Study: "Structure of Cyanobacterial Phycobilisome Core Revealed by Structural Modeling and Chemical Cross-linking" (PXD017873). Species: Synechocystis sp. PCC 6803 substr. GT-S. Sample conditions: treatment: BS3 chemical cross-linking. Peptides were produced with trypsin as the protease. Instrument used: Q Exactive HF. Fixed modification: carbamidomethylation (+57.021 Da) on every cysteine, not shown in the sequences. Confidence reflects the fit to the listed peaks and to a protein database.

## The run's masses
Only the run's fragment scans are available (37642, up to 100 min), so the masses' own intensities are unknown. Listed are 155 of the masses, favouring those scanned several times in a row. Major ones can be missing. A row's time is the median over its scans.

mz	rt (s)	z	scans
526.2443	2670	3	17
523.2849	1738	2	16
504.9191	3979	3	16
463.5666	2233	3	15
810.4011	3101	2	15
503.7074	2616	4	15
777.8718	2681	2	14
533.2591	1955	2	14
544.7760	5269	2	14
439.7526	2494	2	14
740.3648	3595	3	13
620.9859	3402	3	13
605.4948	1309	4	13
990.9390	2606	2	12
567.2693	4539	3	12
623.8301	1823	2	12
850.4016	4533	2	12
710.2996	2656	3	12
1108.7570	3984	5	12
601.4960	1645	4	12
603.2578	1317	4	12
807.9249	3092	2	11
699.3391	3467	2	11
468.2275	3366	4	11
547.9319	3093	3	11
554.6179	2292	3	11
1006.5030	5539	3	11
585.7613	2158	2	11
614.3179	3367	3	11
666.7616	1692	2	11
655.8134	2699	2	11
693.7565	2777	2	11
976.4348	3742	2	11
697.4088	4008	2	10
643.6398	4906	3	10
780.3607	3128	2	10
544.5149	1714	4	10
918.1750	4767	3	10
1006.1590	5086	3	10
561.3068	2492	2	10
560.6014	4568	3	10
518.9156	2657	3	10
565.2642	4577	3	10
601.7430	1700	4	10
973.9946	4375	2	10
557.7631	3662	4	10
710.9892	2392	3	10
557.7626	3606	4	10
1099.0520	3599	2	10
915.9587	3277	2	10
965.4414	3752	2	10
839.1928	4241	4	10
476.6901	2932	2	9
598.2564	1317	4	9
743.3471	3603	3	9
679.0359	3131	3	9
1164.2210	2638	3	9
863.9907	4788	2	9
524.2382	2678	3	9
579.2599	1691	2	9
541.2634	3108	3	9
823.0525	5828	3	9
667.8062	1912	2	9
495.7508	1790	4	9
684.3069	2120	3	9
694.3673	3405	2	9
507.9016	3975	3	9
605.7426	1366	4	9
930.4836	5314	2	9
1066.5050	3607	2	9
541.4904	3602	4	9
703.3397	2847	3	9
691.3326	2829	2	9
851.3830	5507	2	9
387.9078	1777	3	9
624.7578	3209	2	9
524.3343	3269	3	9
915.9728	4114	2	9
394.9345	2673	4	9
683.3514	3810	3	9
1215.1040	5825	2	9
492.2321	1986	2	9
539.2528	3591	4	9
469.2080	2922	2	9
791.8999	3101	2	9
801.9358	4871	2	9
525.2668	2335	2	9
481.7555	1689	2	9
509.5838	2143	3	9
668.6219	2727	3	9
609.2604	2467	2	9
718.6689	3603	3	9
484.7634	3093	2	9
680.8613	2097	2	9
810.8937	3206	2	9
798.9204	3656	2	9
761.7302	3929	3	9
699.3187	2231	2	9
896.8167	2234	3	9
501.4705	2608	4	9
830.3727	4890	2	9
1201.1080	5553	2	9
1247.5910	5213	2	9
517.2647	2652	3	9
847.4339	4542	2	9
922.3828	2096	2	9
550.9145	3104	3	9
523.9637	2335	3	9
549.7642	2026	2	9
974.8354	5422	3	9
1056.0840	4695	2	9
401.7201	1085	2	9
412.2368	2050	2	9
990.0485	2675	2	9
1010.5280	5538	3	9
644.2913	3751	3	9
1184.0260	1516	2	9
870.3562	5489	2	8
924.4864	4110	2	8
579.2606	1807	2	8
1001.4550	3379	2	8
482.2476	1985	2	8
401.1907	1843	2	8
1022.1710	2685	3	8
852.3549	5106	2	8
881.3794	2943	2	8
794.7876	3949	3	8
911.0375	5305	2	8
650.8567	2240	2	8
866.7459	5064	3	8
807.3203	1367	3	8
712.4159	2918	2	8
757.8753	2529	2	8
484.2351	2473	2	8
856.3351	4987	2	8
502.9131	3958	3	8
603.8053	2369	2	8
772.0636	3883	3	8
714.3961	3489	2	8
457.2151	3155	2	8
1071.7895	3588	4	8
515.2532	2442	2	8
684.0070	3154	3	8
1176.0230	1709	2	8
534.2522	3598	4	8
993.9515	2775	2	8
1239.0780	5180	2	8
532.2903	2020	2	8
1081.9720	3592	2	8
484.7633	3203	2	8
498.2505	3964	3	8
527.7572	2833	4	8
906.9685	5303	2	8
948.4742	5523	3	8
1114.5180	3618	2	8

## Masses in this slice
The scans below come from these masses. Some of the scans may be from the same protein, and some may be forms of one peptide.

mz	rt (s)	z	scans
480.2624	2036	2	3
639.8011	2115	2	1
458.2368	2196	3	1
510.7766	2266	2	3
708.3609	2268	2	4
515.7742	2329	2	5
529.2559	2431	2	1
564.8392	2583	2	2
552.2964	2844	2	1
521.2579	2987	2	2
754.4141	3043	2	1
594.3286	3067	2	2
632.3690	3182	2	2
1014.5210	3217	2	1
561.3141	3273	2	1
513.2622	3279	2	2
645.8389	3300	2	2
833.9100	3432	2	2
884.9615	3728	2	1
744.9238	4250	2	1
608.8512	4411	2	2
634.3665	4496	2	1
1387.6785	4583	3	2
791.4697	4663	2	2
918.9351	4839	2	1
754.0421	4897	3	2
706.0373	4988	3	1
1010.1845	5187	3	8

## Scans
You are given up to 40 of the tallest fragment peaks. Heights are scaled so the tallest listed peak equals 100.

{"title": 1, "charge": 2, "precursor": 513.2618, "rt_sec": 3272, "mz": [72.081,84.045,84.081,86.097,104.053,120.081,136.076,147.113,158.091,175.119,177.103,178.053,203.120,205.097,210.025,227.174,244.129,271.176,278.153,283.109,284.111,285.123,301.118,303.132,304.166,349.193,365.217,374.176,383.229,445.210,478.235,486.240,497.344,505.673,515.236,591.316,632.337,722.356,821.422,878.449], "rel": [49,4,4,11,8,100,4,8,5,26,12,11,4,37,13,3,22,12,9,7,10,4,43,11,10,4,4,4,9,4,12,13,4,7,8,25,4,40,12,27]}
Fragment matches: y1+ +K = 147.113, y2+ +M = 278.153, y3+ +A = 349.193, y4+ +E = 478.235, y5+ +I = 591.316, y6+ +M = 722.356, y7+ +V = 821.422, y8+ +G = 878.449, b2+ +FG = 205.097, b3+ +V = 304.166, a2+ = 177.103, internal-MIE = 374.176, internal-MIEA = 445.210, immonium V = 72.081, immonium E-H2O = 84.045, immonium K-NH3 = 84.081, immonium L/I = 86.097, immonium M = 104.053, immonium F = 120.081
Best hit: FGVMIEAMK
Posterior probability: 99%

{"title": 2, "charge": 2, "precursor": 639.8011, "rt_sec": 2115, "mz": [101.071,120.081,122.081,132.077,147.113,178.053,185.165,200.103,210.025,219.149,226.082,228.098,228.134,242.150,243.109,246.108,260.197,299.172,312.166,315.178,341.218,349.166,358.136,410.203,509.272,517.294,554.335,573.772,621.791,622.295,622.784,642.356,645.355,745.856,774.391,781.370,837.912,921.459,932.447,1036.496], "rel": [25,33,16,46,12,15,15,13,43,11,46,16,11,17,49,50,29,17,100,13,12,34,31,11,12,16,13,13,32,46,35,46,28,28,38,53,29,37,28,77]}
Fragment matches: y1+ +K = 147.113, y2+ +L = 260.197, y5+ +AGE = 517.294, y6+ +Q = 645.355, y7+ +E = 774.391, y8+ +F = 921.459, y9+ +D = 1036.496, b2+ +NQ = 243.109, b3+ +D = 358.136, y10-H2O++ = 573.772, b2-NH3+ = 226.082, immonium Q = 101.071, immonium F = 120.081
Best hit: NQDFEQAGELK
Posterior probability: 99%

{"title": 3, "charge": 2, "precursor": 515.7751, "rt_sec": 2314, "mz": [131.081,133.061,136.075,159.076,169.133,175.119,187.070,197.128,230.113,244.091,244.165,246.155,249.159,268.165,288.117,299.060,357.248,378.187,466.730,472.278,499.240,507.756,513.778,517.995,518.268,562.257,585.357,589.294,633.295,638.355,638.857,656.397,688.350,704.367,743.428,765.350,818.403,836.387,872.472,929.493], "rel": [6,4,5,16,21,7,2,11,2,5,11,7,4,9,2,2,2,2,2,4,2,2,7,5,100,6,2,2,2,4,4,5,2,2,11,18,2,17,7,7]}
Fragment matches: y2+ +PK = 244.165, y3+ +L = 357.248, y4+ +D = 472.278, y5+ +L = 585.357, y6+ +A = 656.397, y7+ +S = 743.428, y8+ +E = 872.472, y9+ +G = 929.493, b2+ +TG = 159.076, b3+ +E = 288.117, a2+ = 131.081
Best hit: TGESALDLPK
Posterior probability: 99%

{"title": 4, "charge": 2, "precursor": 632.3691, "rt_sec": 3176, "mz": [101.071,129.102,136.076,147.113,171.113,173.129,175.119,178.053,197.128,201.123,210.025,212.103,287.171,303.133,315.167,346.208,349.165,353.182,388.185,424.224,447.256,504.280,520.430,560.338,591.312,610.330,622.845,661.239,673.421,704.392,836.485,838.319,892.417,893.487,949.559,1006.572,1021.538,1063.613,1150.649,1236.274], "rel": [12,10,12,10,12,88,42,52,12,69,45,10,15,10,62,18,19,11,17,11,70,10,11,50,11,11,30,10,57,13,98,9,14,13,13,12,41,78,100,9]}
Fragment matches: y1+ +K = 147.113, y3+ +AQ = 346.208, y4+ +T = 447.256, y5+ +I = 560.338, y6+ +I = 673.421, y7+ +Y = 836.485, y8+ +L = 949.559, y10+ +GG = 1063.613, y11+ +S = 1150.649, b2+ +IS = 201.123, b4+ +GG = 315.167, b6+ +LY = 591.312, b7+ +I = 704.392, y1-H2O+ = 129.102, a2+ = 173.129, a4+ = 287.171, internal-GL = 171.113, immonium Q = 101.071, immonium Y = 136.076
Best hit: ISGGLYIITAQK
Posterior probability: 99%

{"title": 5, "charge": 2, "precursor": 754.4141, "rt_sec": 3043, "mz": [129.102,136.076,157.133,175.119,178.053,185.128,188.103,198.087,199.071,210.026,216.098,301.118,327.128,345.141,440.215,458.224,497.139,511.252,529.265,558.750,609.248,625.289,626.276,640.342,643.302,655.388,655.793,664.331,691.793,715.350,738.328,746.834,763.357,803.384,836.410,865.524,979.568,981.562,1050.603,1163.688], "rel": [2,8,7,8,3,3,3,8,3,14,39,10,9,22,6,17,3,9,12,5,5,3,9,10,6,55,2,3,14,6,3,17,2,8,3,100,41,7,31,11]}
Fragment matches: y1+ +R = 175.119, y6+ = 655.388, y8+ +PI = 865.524, y9+ +N = 979.568, y10+ +A = 1050.603, y11+ +L = 1163.688, b2+ +NT = 216.098, b3+ +E = 345.141, b4+ +L = 458.224, b5+ +A = 529.265, b6+ +N = 643.302, b2-H2O+ = 198.087, b2-NH3+ = 199.071, b3-H2O+ = 327.128, b4-H2O+ = 440.215, b5-H2O+ = 511.252, b6-H2O+ = 625.289, b6-NH3+ = 626.276, b8-NH3+ = 836.410, a2+ = 188.103, internal-LA-CO = 157.133, internal-LA = 185.128
Best hit: NTELANPIPQAALR
Posterior probability: 99%

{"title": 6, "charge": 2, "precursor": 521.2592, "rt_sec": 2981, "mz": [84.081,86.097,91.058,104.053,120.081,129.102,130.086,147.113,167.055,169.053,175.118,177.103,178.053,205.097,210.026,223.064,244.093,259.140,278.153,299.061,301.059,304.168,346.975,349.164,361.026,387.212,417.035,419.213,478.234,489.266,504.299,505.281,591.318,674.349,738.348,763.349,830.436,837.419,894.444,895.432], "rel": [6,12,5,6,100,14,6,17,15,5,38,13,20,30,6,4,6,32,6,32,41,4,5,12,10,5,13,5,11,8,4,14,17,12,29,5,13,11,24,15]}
Relative to scan 1, the neutral mass is about 15.99 Da heavier. Shared peaks include scan 1's b2+, b3+, y1+, y2+, y4+ and y5+. Moved by the same mass: scan 1's y6+ to 738.348, y7+ to 837.419, y8+ to 894.444.
Fragment matches: y1+ +K = 147.113, y2+ +M = 278.153, y4+ +EA = 478.234, y5+ +I = 591.318, y6+ +M[+15.9949] = 738.348, y7+ +V = 837.419, y7++ = 419.213, y8+ +G = 894.444, b2+ +FG = 205.097, b3+ +V = 304.168, y1-H2O+ = 129.102, y1-NH3+ = 130.086, a2+ = 177.103, immonium K-NH3 = 84.081, immonium L/I = 86.097, immonium M = 104.053, immonium F = 120.081
Best hit: FGVM[+15.9949]IEAMK
Posterior probability: 99%

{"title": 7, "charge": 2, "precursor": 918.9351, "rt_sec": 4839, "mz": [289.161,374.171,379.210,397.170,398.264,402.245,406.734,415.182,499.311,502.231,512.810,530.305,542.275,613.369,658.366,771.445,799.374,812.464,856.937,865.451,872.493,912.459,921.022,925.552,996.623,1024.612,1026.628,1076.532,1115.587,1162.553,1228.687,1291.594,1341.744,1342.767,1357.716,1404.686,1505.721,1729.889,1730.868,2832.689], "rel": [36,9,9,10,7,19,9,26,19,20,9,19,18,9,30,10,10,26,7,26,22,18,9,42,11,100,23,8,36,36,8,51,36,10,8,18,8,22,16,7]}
Fragment matches: y3+ +FGR = 379.210, y4+ +Y = 542.275, y6+ +QE = 799.374, y7+ +L = 912.459, y9+ +SY = 1162.553, y10+ +E = 1291.594, y11+ +L = 1404.686, y12+ +T = 1505.721, b4-H2O+ = 415.182
Best hit: ETTTLESYLQEYFGR
Posterior probability: 99%

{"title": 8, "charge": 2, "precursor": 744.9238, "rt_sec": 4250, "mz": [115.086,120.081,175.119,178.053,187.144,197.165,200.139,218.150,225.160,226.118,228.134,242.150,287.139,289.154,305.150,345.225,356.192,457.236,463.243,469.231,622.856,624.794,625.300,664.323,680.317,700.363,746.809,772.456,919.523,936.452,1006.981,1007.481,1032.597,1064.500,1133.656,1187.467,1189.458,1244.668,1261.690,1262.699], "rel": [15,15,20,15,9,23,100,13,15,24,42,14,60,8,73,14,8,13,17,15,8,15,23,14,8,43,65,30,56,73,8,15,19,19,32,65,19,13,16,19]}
Fragment matches: y2+ +AK = 218.150, y7+ = 772.456, y8+ +F = 919.523, y9+ +L = 1032.597, y10+ +T = 1133.656, b2+ +NI = 228.134, b3+ +Q = 356.192, b4+ +T = 457.236, b6-NH3+ = 700.363, a2+ = 200.139, immonium F = 120.081
Best hit: NIQTLFALQLEAK
Posterior probability: 99%

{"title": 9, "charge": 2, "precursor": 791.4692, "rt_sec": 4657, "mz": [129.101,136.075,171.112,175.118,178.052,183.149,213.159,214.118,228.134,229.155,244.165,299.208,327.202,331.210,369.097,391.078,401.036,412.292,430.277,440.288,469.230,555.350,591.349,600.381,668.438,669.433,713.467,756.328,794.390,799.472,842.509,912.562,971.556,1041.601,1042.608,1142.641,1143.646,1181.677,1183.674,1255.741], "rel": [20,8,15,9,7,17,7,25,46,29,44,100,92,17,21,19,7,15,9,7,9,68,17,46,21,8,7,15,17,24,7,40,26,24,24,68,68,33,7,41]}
Fragment matches: y2+ +PK = 244.165, y5+ +PTL = 555.350, y6+ +L = 668.438, y7+ +M = 799.472, y8+ +L = 912.562, y9+ +E = 1041.601, y10+ +T = 1142.641, y11+ +I = 1255.741, b2+ +IG = 171.112, b3+ +G = 228.134, b4+ +V = 327.202, b5+ +I = 440.288, y1-H2O+ = 129.101, a4+ = 299.208, a5+ = 412.292, internal-GGV = 214.118, y9+ iso1 = 1042.608, y10+ iso1 = 1143.646
Best hit: IGGVITELMLPTLPK
Posterior probability: 99%
Probable co-eluting peptide: LVTYGVVSGDVTPIEEIGLVGVR (3+, m/z 791.44): y1+ = 175.118, b2+ = 213.159, y3+ = 331.210, y4+ = 430.277, y6+ = 600.381, y7+ = 713.467, y8+ = 842.509, y9+ = 971.556

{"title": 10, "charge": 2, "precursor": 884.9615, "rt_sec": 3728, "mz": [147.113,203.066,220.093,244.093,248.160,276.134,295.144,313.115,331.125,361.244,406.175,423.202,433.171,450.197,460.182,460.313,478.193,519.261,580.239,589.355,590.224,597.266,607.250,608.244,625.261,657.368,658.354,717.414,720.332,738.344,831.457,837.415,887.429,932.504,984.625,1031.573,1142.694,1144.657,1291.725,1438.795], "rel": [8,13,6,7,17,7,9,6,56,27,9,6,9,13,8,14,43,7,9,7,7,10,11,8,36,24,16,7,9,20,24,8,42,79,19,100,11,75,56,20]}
Fragment matches: y1+ +K = 147.113, y2+ +T = 248.160, y3+ +L = 361.244, y4+ +V = 460.313, y5+ +E = 589.355, y6+ +Q = 717.414, y7+ +N = 831.457, y8+ +T = 932.504, y9+ +V = 1031.573, y10+ +I = 1144.657, y11+ +F = 1291.725, y12+ +F = 1438.795, b2+ +SD = 203.066, b3+ +Q = 331.125, b4+ +F = 478.193, b5+ +F = 625.261, b6+ +I = 738.344, b7+ +V = 837.415, b3-H2O+ = 313.115, b4-H2O+ = 460.182, b5-H2O+ = 607.250, b6-H2O+ = 720.332, a4+ = 450.197, a5+ = 597.266, internal-DQ = 244.093, internal-QF = 276.134, internal-FF = 295.144, internal-QFF = 423.202
Best hit: SDQFFIVTNQEVLTK
Posterior probability: 99%

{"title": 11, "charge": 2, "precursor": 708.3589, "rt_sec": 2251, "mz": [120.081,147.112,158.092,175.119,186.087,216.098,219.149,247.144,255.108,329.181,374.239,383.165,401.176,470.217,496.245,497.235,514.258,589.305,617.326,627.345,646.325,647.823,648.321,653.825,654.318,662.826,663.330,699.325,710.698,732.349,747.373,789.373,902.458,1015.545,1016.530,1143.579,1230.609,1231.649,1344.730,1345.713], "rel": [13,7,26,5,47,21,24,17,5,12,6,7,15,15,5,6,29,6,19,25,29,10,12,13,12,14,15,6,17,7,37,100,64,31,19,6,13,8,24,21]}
Fragment matches: y1+ +K = 147.112, y3+ +NI = 374.239, y5+ +DQ = 617.326, y6+ +D = 732.349, y7+ +G = 789.373, y8+ +I = 902.458, y9+ +L = 1015.545, b2+ +NA = 186.087, b4+ +SQ = 401.176, b5+ +L = 514.258, b6+ +I = 627.345, b3-H2O+ = 255.108, b4-H2O+ = 383.165, b5-H2O+ = 496.245, b5-NH3+ = 497.235, a2+ = 158.092, internal-SQ = 216.098, internal-SQL = 329.181
Best hit: NASQLIGDDQNIK
Posterior probability: 99%

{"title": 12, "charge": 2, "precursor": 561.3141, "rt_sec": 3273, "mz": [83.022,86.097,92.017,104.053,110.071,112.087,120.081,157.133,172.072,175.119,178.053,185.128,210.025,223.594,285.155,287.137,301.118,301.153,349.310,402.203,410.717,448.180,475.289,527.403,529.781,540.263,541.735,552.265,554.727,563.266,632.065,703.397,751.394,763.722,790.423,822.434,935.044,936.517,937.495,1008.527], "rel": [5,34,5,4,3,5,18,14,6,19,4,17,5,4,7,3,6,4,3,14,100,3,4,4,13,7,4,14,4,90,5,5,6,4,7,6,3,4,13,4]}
Fragment matches: y5+ = 475.289, y7+ +EV = 703.397, y8+ +S = 790.423, y9+ +F = 937.495, y10+ +A = 1008.527, b2+ +LA = 185.128, a2+ = 157.133, immonium L/I = 86.097, immonium F = 120.081
Best hit: LAFSEVLASGK
Posterior probability: 99%

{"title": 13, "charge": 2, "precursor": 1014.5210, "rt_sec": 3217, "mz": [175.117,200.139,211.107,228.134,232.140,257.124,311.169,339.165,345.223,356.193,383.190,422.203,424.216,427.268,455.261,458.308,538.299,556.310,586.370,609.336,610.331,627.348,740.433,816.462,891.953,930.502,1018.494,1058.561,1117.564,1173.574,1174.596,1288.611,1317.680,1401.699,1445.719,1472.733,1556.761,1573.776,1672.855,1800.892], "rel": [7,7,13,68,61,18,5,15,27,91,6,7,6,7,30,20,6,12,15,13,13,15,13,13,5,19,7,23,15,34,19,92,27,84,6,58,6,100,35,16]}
Fragment matches: y1+ +R = 175.117, y2+ +G = 232.140, y3+ +L = 345.223, y4+ +L = 458.308, y5+ +Q = 586.370, y7+ +TE = 816.462, y8+ +N = 930.502, y9+ +Q = 1058.561, y10+ +D = 1173.574, y11+ +D = 1288.611, y12+ +L = 1401.699, y13+ +A = 1472.733, y14+ +T = 1573.776, y15+ +V = 1672.855, y16+ +Q = 1800.892, b2+ +VQ = 228.134, b3+ +Q = 356.193, b4+ +V = 455.261, b5+ +T = 556.310, b6+ +A = 627.348, b7+ +L = 740.433, y14-NH3+ = 1556.761, y16-H2O++ = 891.953, b2-NH3+ = 211.107, b3-NH3+ = 339.165, b5-H2O+ = 538.299, b6-H2O+ = 609.336, a2+ = 200.139, a4+ = 427.268, internal-QQ = 257.124
Best hit: VQQVTALDDQNTEQLLGR
Posterior probability: 99%

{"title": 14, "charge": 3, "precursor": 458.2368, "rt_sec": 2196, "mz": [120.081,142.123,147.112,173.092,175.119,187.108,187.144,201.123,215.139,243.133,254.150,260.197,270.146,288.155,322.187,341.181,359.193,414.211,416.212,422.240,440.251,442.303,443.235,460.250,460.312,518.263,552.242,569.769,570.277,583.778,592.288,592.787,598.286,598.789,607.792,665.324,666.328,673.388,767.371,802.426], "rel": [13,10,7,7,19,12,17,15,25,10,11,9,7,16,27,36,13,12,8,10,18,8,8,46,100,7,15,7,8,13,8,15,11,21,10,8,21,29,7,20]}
Fragment matches: y1+ +R = 175.119, y7++ = 416.212, immonium F = 120.081
Best hit: QALQTAFETAHR
Posterior probability: 60%

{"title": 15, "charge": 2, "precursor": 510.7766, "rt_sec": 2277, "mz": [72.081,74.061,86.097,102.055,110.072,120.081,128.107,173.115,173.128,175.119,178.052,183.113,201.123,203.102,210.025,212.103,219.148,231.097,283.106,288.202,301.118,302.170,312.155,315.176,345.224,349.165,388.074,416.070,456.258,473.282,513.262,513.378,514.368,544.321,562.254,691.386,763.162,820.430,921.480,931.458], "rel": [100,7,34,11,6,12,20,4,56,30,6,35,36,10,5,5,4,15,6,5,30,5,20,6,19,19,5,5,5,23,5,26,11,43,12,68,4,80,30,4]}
Fragment matches: y1+ +R = 175.119, y2+ +L = 288.202, y3+ +G = 345.224, y4+ +Q = 473.282, y5+ +A = 544.321, y6+ +F = 691.386, y7+ +E = 820.430, y8+ +T = 921.480, b2+ +VT = 201.123, y4-NH3+ = 456.258, b2-H2O+ = 183.113, b3-H2O+ = 312.155, a2+ = 173.128, a3+ = 302.170, internal-TE-CO = 203.102, internal-TE = 231.097, immonium V = 72.081, immonium T = 74.061, immonium L/I = 86.097, immonium E = 102.055, immonium F = 120.081
Best hit: VTEFAQGLR
Posterior probability: 99%

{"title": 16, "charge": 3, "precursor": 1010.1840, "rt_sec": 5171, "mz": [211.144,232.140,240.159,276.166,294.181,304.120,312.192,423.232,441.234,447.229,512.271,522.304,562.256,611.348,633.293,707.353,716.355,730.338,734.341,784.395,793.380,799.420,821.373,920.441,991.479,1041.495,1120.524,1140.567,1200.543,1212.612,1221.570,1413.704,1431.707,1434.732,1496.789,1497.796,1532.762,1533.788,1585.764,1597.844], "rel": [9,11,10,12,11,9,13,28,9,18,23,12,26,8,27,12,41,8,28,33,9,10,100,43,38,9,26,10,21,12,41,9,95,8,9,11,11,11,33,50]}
Fragment matches: nothing assigned
Best hit: no peptide assigned

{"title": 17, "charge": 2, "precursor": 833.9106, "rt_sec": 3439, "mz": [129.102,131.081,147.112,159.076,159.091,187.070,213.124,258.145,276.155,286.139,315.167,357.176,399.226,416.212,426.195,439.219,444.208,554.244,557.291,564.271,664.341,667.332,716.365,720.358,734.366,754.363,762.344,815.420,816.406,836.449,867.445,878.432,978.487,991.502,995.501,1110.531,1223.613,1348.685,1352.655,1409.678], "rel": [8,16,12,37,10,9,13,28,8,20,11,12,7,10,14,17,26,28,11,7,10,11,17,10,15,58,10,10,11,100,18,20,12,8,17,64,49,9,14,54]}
Fragment matches: y1+ +K = 147.112, y2+ +E = 276.155, y3+ +Y = 439.219, y4+ +D = 554.244, y5+ +I = 667.332, y6+ +S = 754.363, y7+ +I = 867.445, y8+ +Q = 995.501, y9+ +D = 1110.531, y10+ +I = 1223.613, y11+ +E = 1352.655, y12+ +G = 1409.678, b2+ +SA = 159.076, b3+ +V = 258.145, b4+ +G = 315.167, b5+ +E = 444.208, b6+ +I = 557.291, y1-H2O+ = 129.102, b5-H2O+ = 426.195, a2+ = 131.081, a5+ = 416.212, internal-GE = 187.070, internal-VGE = 286.139, internal-IDQ = 357.176, internal-VGEI = 399.226
Best hit: SAVGEIDQISIDYEK
Posterior probability: 99%

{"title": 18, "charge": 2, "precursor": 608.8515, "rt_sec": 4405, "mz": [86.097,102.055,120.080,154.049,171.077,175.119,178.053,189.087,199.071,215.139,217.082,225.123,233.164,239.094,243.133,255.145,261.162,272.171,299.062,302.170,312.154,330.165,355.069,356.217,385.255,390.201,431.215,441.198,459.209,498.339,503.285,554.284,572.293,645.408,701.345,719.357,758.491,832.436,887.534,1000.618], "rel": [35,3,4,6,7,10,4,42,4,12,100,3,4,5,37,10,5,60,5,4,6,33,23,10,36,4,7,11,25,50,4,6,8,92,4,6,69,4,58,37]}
Fragment matches: y1+ +R = 175.119, y2+ +P = 272.171, y3+ +I = 385.255, y4+ +L = 498.339, y5+ +F = 645.408, y6+ +L = 758.491, y7+ +E = 887.534, y8+ +L = 1000.618, b2+ +SE = 217.082, b3+ +L = 330.165, b4+ +E = 459.209, b5+ +L = 572.293, b6+ +F = 719.357, y2-NH3+ = 255.145, b2-H2O+ = 199.071, b3-H2O+ = 312.154, b4-H2O+ = 441.198, b5-H2O+ = 554.284, b6-H2O+ = 701.345, a2+ = 189.087, a3+ = 302.170, a4+ = 431.215, internal-EL-CO = 215.139, internal-EL-H2O = 225.123, internal-LF-CO = 233.164, internal-EL = 243.133, internal-LF = 261.162, internal-LEL = 356.217, internal-ELF = 390.201, internal-LELF = 503.285, immonium L/I = 86.097, immonium E = 102.055, immonium F = 120.080
Best hit: SELELFLIPR
Posterior probability: 99%

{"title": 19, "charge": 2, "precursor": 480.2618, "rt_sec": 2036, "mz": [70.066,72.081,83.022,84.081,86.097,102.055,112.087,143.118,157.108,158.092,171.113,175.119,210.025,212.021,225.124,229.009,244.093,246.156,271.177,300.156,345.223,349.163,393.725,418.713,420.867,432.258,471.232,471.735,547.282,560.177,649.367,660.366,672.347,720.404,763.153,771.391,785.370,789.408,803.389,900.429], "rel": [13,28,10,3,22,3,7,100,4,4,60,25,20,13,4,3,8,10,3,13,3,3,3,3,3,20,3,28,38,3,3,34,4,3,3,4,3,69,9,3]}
Fragment matches: y1+ +R = 175.119, y2+ +A = 246.156, y3+ +V = 345.223, y4+ +S = 432.258, y5+ +D = 547.282, y6+ +L = 660.366, y7+ +E = 789.408, b2+ +AV = 171.113, b3+ +E = 300.156, y1-H2O+ = 157.108, y1-NH3+ = 158.092, y7-H2O+ = 771.391, a2+ = 143.118, immonium V = 72.081, immonium L/I = 86.097, immonium E = 102.055, immonium R-NH3 = 112.087
Best hit: AVELDSVAR
Posterior probability: 99%

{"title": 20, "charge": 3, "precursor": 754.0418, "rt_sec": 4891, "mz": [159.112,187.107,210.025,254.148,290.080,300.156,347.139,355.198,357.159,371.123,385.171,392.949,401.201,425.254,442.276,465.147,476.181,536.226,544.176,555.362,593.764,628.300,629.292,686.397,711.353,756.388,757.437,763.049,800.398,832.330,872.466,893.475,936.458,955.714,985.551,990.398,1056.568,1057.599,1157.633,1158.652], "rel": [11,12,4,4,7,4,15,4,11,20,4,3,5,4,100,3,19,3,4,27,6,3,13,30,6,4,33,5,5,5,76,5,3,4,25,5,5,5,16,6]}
Fragment matches: y4+ = 442.276, y5+ +I = 555.362, y6+ +M = 686.397, y7+ +A = 757.437, y8+ +D = 872.466, y9+ +I = 985.551, y11+ +TA = 1157.633, b2+ +SV = 187.107, b3+ +C = 347.139, b4+ +E = 476.181, b7+ +PMQ = 832.330, b9+ +TG = 990.398, y4-NH3+ = 425.254, a2+ = 159.112, internal-CE = 290.080, internal-AID = 300.156, internal-PMQ = 357.159, internal-TAID = 401.201
Best hit: SVCEPMQTGITAIDAMIPIGR
Posterior probability: 99%

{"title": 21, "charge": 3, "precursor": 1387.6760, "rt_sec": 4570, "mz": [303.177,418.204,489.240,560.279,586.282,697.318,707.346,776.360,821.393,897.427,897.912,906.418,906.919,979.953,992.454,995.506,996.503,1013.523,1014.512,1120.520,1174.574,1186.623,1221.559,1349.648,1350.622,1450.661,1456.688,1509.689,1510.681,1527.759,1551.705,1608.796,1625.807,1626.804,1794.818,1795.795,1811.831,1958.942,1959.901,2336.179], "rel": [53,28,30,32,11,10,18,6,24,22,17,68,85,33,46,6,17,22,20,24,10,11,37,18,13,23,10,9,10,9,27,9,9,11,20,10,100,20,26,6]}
Fragment matches: nothing assigned
Best hit: none found

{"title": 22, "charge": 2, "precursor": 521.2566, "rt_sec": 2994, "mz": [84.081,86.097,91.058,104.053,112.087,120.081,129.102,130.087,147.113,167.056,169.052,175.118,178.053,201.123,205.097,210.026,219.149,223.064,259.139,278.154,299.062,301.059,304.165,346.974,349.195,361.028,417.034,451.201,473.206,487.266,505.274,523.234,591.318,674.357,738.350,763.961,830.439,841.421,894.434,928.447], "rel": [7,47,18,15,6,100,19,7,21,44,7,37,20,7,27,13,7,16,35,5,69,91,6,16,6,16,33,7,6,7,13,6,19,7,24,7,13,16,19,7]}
The same precursor as scan 6 and at about the same time. Recurring here: that scan's b2+, b3+, y1+, y2+, y5+, y6+ and y8+.
Fragment matches: y1+ +K = 147.113, y2+ +M = 278.154, y3+ +A = 349.195, y5+ +IE = 591.318, y6+ +M[+15.9949] = 738.350, y8+ +GV = 894.434, b2+ +FG = 205.097, b3+ +V = 304.165, b4+ +M[+15.9949] = 451.201, y1-H2O+ = 129.102, y1-NH3+ = 130.087, y6-CH4SO+ = 674.357, y8-CH4SO+ = 830.439, immonium K-NH3 = 84.081, immonium L/I = 86.097, immonium M = 104.053, immonium F = 120.081
Best hit: FGVM[+15.9949]IEAMK
Posterior probability: 99%

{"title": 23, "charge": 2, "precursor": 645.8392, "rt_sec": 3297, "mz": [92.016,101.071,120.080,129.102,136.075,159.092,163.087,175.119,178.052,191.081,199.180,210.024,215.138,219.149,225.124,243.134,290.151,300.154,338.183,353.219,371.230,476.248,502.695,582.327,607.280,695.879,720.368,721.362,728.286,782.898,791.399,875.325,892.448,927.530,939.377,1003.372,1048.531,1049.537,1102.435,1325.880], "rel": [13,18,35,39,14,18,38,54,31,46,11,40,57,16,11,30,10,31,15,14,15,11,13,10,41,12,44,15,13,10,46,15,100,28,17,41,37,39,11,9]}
Fragment matches: y1+ +R = 175.119, y4+ +TAE = 476.248, y5+ +M = 607.280, y6+ +I = 720.368, y7+ +A = 791.399, y8+ +T = 892.448, y10+ +GV = 1048.531, b2+ +EL = 243.134, b3+ +G = 300.154, b2-H2O+ = 225.124, a2+ = 215.138, y10+ iso1 = 1049.537
Best hit: ELGVTAIMTAER
Posterior probability: 99%

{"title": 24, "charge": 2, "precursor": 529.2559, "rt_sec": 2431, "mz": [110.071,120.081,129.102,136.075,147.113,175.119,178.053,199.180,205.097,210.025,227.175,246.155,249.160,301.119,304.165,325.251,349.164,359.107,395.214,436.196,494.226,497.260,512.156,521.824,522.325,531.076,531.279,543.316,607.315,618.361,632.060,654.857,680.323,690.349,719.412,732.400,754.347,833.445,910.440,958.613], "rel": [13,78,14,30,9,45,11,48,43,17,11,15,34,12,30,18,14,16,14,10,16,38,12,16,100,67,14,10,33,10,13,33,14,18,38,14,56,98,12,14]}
Relative to scan 6, this peptide measures about 15.99 Da heavier. Shared peaks include that scan's b2+, b3+ and y1+. Shifted by that mass: that scan's y4+ to 494.226, y5+ to 607.315, y6+ to 754.347, y8+ to 910.440.
Fragment matches: y1+ +K = 147.113, y4+ +EAM[+15.9949] = 494.226, y5+ +I = 607.315, y6+ +M[+15.9949] = 754.347, y8+ +GV = 910.440, b2+ +FG = 205.097, b3+ +V = 304.165, y1-H2O+ = 129.102, y5-CH4SO+ = 543.316, y6-CH4SO+ = 690.349, precursor-CH4SO++ = 497.260, immonium F = 120.081
Best hit: FGVM[+15.9949]IEAM[+15.9949]K
Posterior probability: 99%

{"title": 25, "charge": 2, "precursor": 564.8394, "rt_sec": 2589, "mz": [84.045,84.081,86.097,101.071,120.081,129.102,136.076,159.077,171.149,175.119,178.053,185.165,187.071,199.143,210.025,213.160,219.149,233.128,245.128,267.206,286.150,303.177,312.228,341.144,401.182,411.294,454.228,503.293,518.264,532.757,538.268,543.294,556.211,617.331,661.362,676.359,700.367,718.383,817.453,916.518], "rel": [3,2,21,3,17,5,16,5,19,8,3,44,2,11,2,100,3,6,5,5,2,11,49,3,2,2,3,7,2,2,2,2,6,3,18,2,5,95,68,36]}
Fragment matches: y1+ +R = 175.119, y5+ = 503.293, y7+ +GT = 661.362, y8+ +G = 718.383, y9+ +V = 817.453, y10+ +V = 916.518, b2+ +VL = 213.160, b3+ +V = 312.228, b4+ +V = 411.294, y8-H2O+ = 700.367, a2+ = 185.165, internal-GT = 159.077, internal-VV-CO = 171.149, internal-VV = 199.143, immonium L/I = 86.097
Best hit: VLVVGGTGTLGR
Posterior probability: 99%

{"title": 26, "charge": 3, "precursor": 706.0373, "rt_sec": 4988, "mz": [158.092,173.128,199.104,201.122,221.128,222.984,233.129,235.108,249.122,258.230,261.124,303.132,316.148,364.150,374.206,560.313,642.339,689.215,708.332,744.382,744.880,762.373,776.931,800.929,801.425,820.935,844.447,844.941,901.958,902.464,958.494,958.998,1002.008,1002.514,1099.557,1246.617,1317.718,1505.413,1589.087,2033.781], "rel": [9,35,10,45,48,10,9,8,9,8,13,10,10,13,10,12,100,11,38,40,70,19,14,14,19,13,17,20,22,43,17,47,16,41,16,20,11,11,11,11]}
Fragment matches: y5+ = 560.313, y7+ +SD = 762.373, y10+ +SHL = 1099.557, y11+ +F = 1246.617, y14++ +GAI = 744.382, y15++ +L = 800.929, y16++ +S = 844.447, y17++ +D = 901.958, y18++ +L = 958.494, y19++ +S = 1002.008, b2+ +IS = 201.122, y1-NH3+ = 158.092, a2+ = 173.128, internal-SLD = 316.148, y14++ iso1 = 744.880, y15++ iso1 = 801.425, y17++ iso1 = 902.464
Best hit: ISLDSLGAIFSHLSDSAQVR
Posterior probability: 99%

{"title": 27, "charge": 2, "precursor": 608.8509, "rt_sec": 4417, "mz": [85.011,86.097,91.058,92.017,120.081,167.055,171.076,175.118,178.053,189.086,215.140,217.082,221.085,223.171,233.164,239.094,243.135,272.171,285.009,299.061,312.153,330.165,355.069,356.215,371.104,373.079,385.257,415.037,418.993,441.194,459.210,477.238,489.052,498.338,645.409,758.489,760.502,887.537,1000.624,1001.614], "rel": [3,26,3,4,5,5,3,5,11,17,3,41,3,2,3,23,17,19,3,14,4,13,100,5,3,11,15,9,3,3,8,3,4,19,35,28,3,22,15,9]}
Same precursor as scan 18 and at about the same time. Recurring here: that scan's y1+, y2+, y3+, y4+, y5+, y6+, y7+ and y8+.
Fragment matches: y1+ +R = 175.118, y2+ +P = 272.171, y3+ +I = 385.257, y4+ +L = 498.338, y5+ +F = 645.409, y6+ +L = 758.489, y7+ +E = 887.537, y8+ +L = 1000.624, b2+ +SE = 217.082, b3+ +L = 330.165, b4+ +E = 459.210, b3-H2O+ = 312.153, b4-H2O+ = 441.194, a2+ = 189.086, internal-EL-CO = 215.140, internal-EL = 243.135, immonium L/I = 86.097, immonium F = 120.081
Best hit: SELELFLIPR
Posterior probability: 99%

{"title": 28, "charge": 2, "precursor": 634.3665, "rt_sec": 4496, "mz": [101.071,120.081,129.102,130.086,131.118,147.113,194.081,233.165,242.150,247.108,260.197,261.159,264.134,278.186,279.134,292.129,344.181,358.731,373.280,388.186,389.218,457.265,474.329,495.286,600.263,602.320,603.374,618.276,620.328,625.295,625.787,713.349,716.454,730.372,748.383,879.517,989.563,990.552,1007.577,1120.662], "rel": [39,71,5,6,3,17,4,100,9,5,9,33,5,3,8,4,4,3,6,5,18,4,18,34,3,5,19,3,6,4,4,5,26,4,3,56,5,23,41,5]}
Fragment matches: y1+ +K = 147.113, y2+ +I = 260.197, y3+ +L = 373.280, y4+ +T = 474.329, y5+ +E = 603.374, y6+ +L = 716.454, y6++ = 358.731, y7+ +Y = 879.517, y8+ +Q = 1007.577, y9+ +L = 1120.662, b2+ +FL = 261.159, b3+ +Q = 389.218, y1-H2O+ = 129.102, y1-NH3+ = 130.086, y8-H2O+ = 989.563, y8-NH3+ = 990.552, y8-H2O++ = 495.286, a2+ = 233.165, internal-LQ = 242.150, internal-QY-CO = 264.134, internal-QY = 292.129, internal-LET = 344.181, internal-LETL = 457.265, immonium Q = 101.071, immonium F = 120.081
Best hit: FLQYLETLIK
Posterior probability: 99%

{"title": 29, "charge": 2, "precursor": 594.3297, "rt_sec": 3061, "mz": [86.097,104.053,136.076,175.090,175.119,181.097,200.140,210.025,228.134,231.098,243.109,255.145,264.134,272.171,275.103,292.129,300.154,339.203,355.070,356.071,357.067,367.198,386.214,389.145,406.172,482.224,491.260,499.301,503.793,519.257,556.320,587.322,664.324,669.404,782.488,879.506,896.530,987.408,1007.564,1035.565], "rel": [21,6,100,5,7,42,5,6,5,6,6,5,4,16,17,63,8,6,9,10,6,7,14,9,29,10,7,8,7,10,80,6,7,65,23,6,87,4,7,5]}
Fragment matches: y1+ +R = 175.119, y2+ +P = 272.171, y3+ +N = 386.214, y4+ +L = 499.301, y5+ +G = 556.320, y6+ +L = 669.404, y7+ +L = 782.488, y8+ +N = 896.530, b2+ +YQ = 292.129, b3+ +N = 406.172, b4+ +L = 519.257, y2-NH3+ = 255.145, y8-NH3+ = 879.506, y9-NH3+ = 1007.564, b2-NH3+ = 275.103, b3-NH3+ = 389.145, a2+ = 264.134, a4+ = 491.260, internal-NL-CO = 200.140, internal-NL = 228.134, internal-QN = 243.109, immonium L/I = 86.097, immonium Y = 136.076
Best hit: YQNLLGLNPR
Posterior probability: 99%

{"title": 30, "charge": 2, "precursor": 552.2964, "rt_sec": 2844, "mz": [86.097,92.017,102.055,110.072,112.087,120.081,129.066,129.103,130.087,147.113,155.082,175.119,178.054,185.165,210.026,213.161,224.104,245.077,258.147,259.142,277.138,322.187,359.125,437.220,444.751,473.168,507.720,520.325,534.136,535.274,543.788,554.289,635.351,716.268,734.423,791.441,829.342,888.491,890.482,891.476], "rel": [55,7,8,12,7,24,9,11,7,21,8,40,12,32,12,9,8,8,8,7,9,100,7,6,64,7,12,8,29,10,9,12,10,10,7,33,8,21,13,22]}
Fragment matches: y1+ +R = 175.119, y2+ +F = 322.187, y4+ +VV = 520.325, y5+ +D = 635.351, y6+ +V = 734.423, y7+ +G = 791.441, y8+ +P = 888.491, y8++ = 444.751, b2+ +GA = 129.066, precursor-NH3++ = 543.788, internal-PG = 155.082, immonium R-NH3 = 112.087, immonium F = 120.081
Best hit: GASPGVDVVFR
Posterior probability: 99%

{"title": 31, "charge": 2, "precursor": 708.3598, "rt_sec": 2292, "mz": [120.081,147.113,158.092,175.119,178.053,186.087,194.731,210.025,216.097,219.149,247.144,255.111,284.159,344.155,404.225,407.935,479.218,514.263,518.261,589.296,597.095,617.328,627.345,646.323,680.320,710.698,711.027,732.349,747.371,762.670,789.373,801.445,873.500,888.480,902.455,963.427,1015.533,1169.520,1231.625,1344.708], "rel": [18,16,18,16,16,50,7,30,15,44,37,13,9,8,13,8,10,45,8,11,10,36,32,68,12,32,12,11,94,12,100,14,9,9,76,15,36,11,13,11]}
The same precursor as scan 11. The peaks in common include scan 11's b5+, b6+, y1+, y5+, y6+, y7+, y8+ and y9+.
Fragment matches: y1+ +K = 147.113, y5+ = 617.328, y6+ +D = 732.349, y7+ +G = 789.373, y8+ +I = 902.455, y9+ +L = 1015.533, b2+ +NA = 186.087, b5+ +SQL = 514.263, b6+ +I = 627.345, b3-H2O+ = 255.111, a2+ = 158.092, internal-SQ = 216.097
Best hit: NASQLIGDDQNIK
Posterior probability: 99%

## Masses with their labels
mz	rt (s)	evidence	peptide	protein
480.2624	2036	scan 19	AVELDSVAR	ycf39
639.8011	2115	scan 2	NQDFEQAGELK	clpC
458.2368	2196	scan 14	QALQTAFETAHR (uncertain)	opcA, if the peptide is right
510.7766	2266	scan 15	VTEFAQGLR	atpA
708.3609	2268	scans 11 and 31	NASQLIGDDQNIK	Sll0815 protein (P74042)
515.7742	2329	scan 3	TGESALDLPK	psbB
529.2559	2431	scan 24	FGVM[+15.9949]IEAM[+15.9949]K	Sll0815 protein (P74042)
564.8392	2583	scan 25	VLVVGGTGTLGR	ycf39
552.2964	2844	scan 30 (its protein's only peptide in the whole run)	GASPGVDVVFR	psbP (rests on one peptide)
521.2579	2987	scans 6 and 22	FGVM[+15.9949]IEAMK	Sll0815 protein (P74042)
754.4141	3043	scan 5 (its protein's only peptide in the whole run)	NTELANPIPQAALR	Sll1656 protein (P72815) (rests on one peptide)
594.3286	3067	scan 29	YQNLLGLNPR	Sll0815 protein (P74042)
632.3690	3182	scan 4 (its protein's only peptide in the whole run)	ISGGLYIITAQK	dfa1 (rests on one peptide)
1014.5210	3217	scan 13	VQQVTALDDQNTEQLLGR	opcA
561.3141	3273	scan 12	LAFSEVLASGK	ycf39
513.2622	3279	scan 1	FGVMIEAMK	Sll0815 protein (P74042)
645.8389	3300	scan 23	ELGVTAIMTAER	kaiC3
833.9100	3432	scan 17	SAVGEIDQISIDYEK	opcA
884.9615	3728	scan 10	SDQFFIVTNQEVLTK	Sll0815 protein (P74042)
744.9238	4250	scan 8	NIQTLFALQLEAK	Sll0815 protein (P74042)
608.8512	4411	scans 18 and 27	SELELFLIPR	Sll0815 protein (P74042)
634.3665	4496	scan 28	FLQYLETLIK	Sll0815 protein (P74042)
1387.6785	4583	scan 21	unlabelled	-
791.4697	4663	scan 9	IGGVITELMLPTLPK	opcA
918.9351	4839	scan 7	ETTTLESYLQEYFGR	ycf39
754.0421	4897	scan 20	SVCEPMQTGITAIDAMIPIGR	atpA
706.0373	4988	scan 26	ISLDSLGAIFSHLSDSAQVR	kaiC3
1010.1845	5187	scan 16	unlabelled	-

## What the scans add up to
- Scans 1, 6, 8, 10, 11, 18, 22, 24, 27, 28, 29 and 31: 7 peptides of Sll0815 protein (sll0815, P74042). These scans cover residues 7-16, 60-84, 170-178, 187-199 and 221-243 of its 264 residues.
- Scans 7, 12, 19 and 25: 4 peptides of Photosystem II assembly factor Ycf39 (ycf39, P74429). These scans cover residues 3-14, 189-197, 255-265 and 284-298 of its 326 residues.
- Scans 9, 13 and 17: 3 peptides of Putative OxPP cycle protein OpcA (opcA, P73720). These scans cover residues 220-234, 312-326 and 430-447 of its 475 residues. Scan 14 may belong here too.
- Scans 15 and 20: 2 peptides of ATP synthase subunit alpha (atpA, P27179). These scans cover residues 142-162 and 454-462 of its 503 residues.
- Scans 23 and 26: 2 peptides of Circadian clock protein KaiC3 (kaiC3, P74503). These scans cover residues 133-152 and 164-175 of its 505 residues.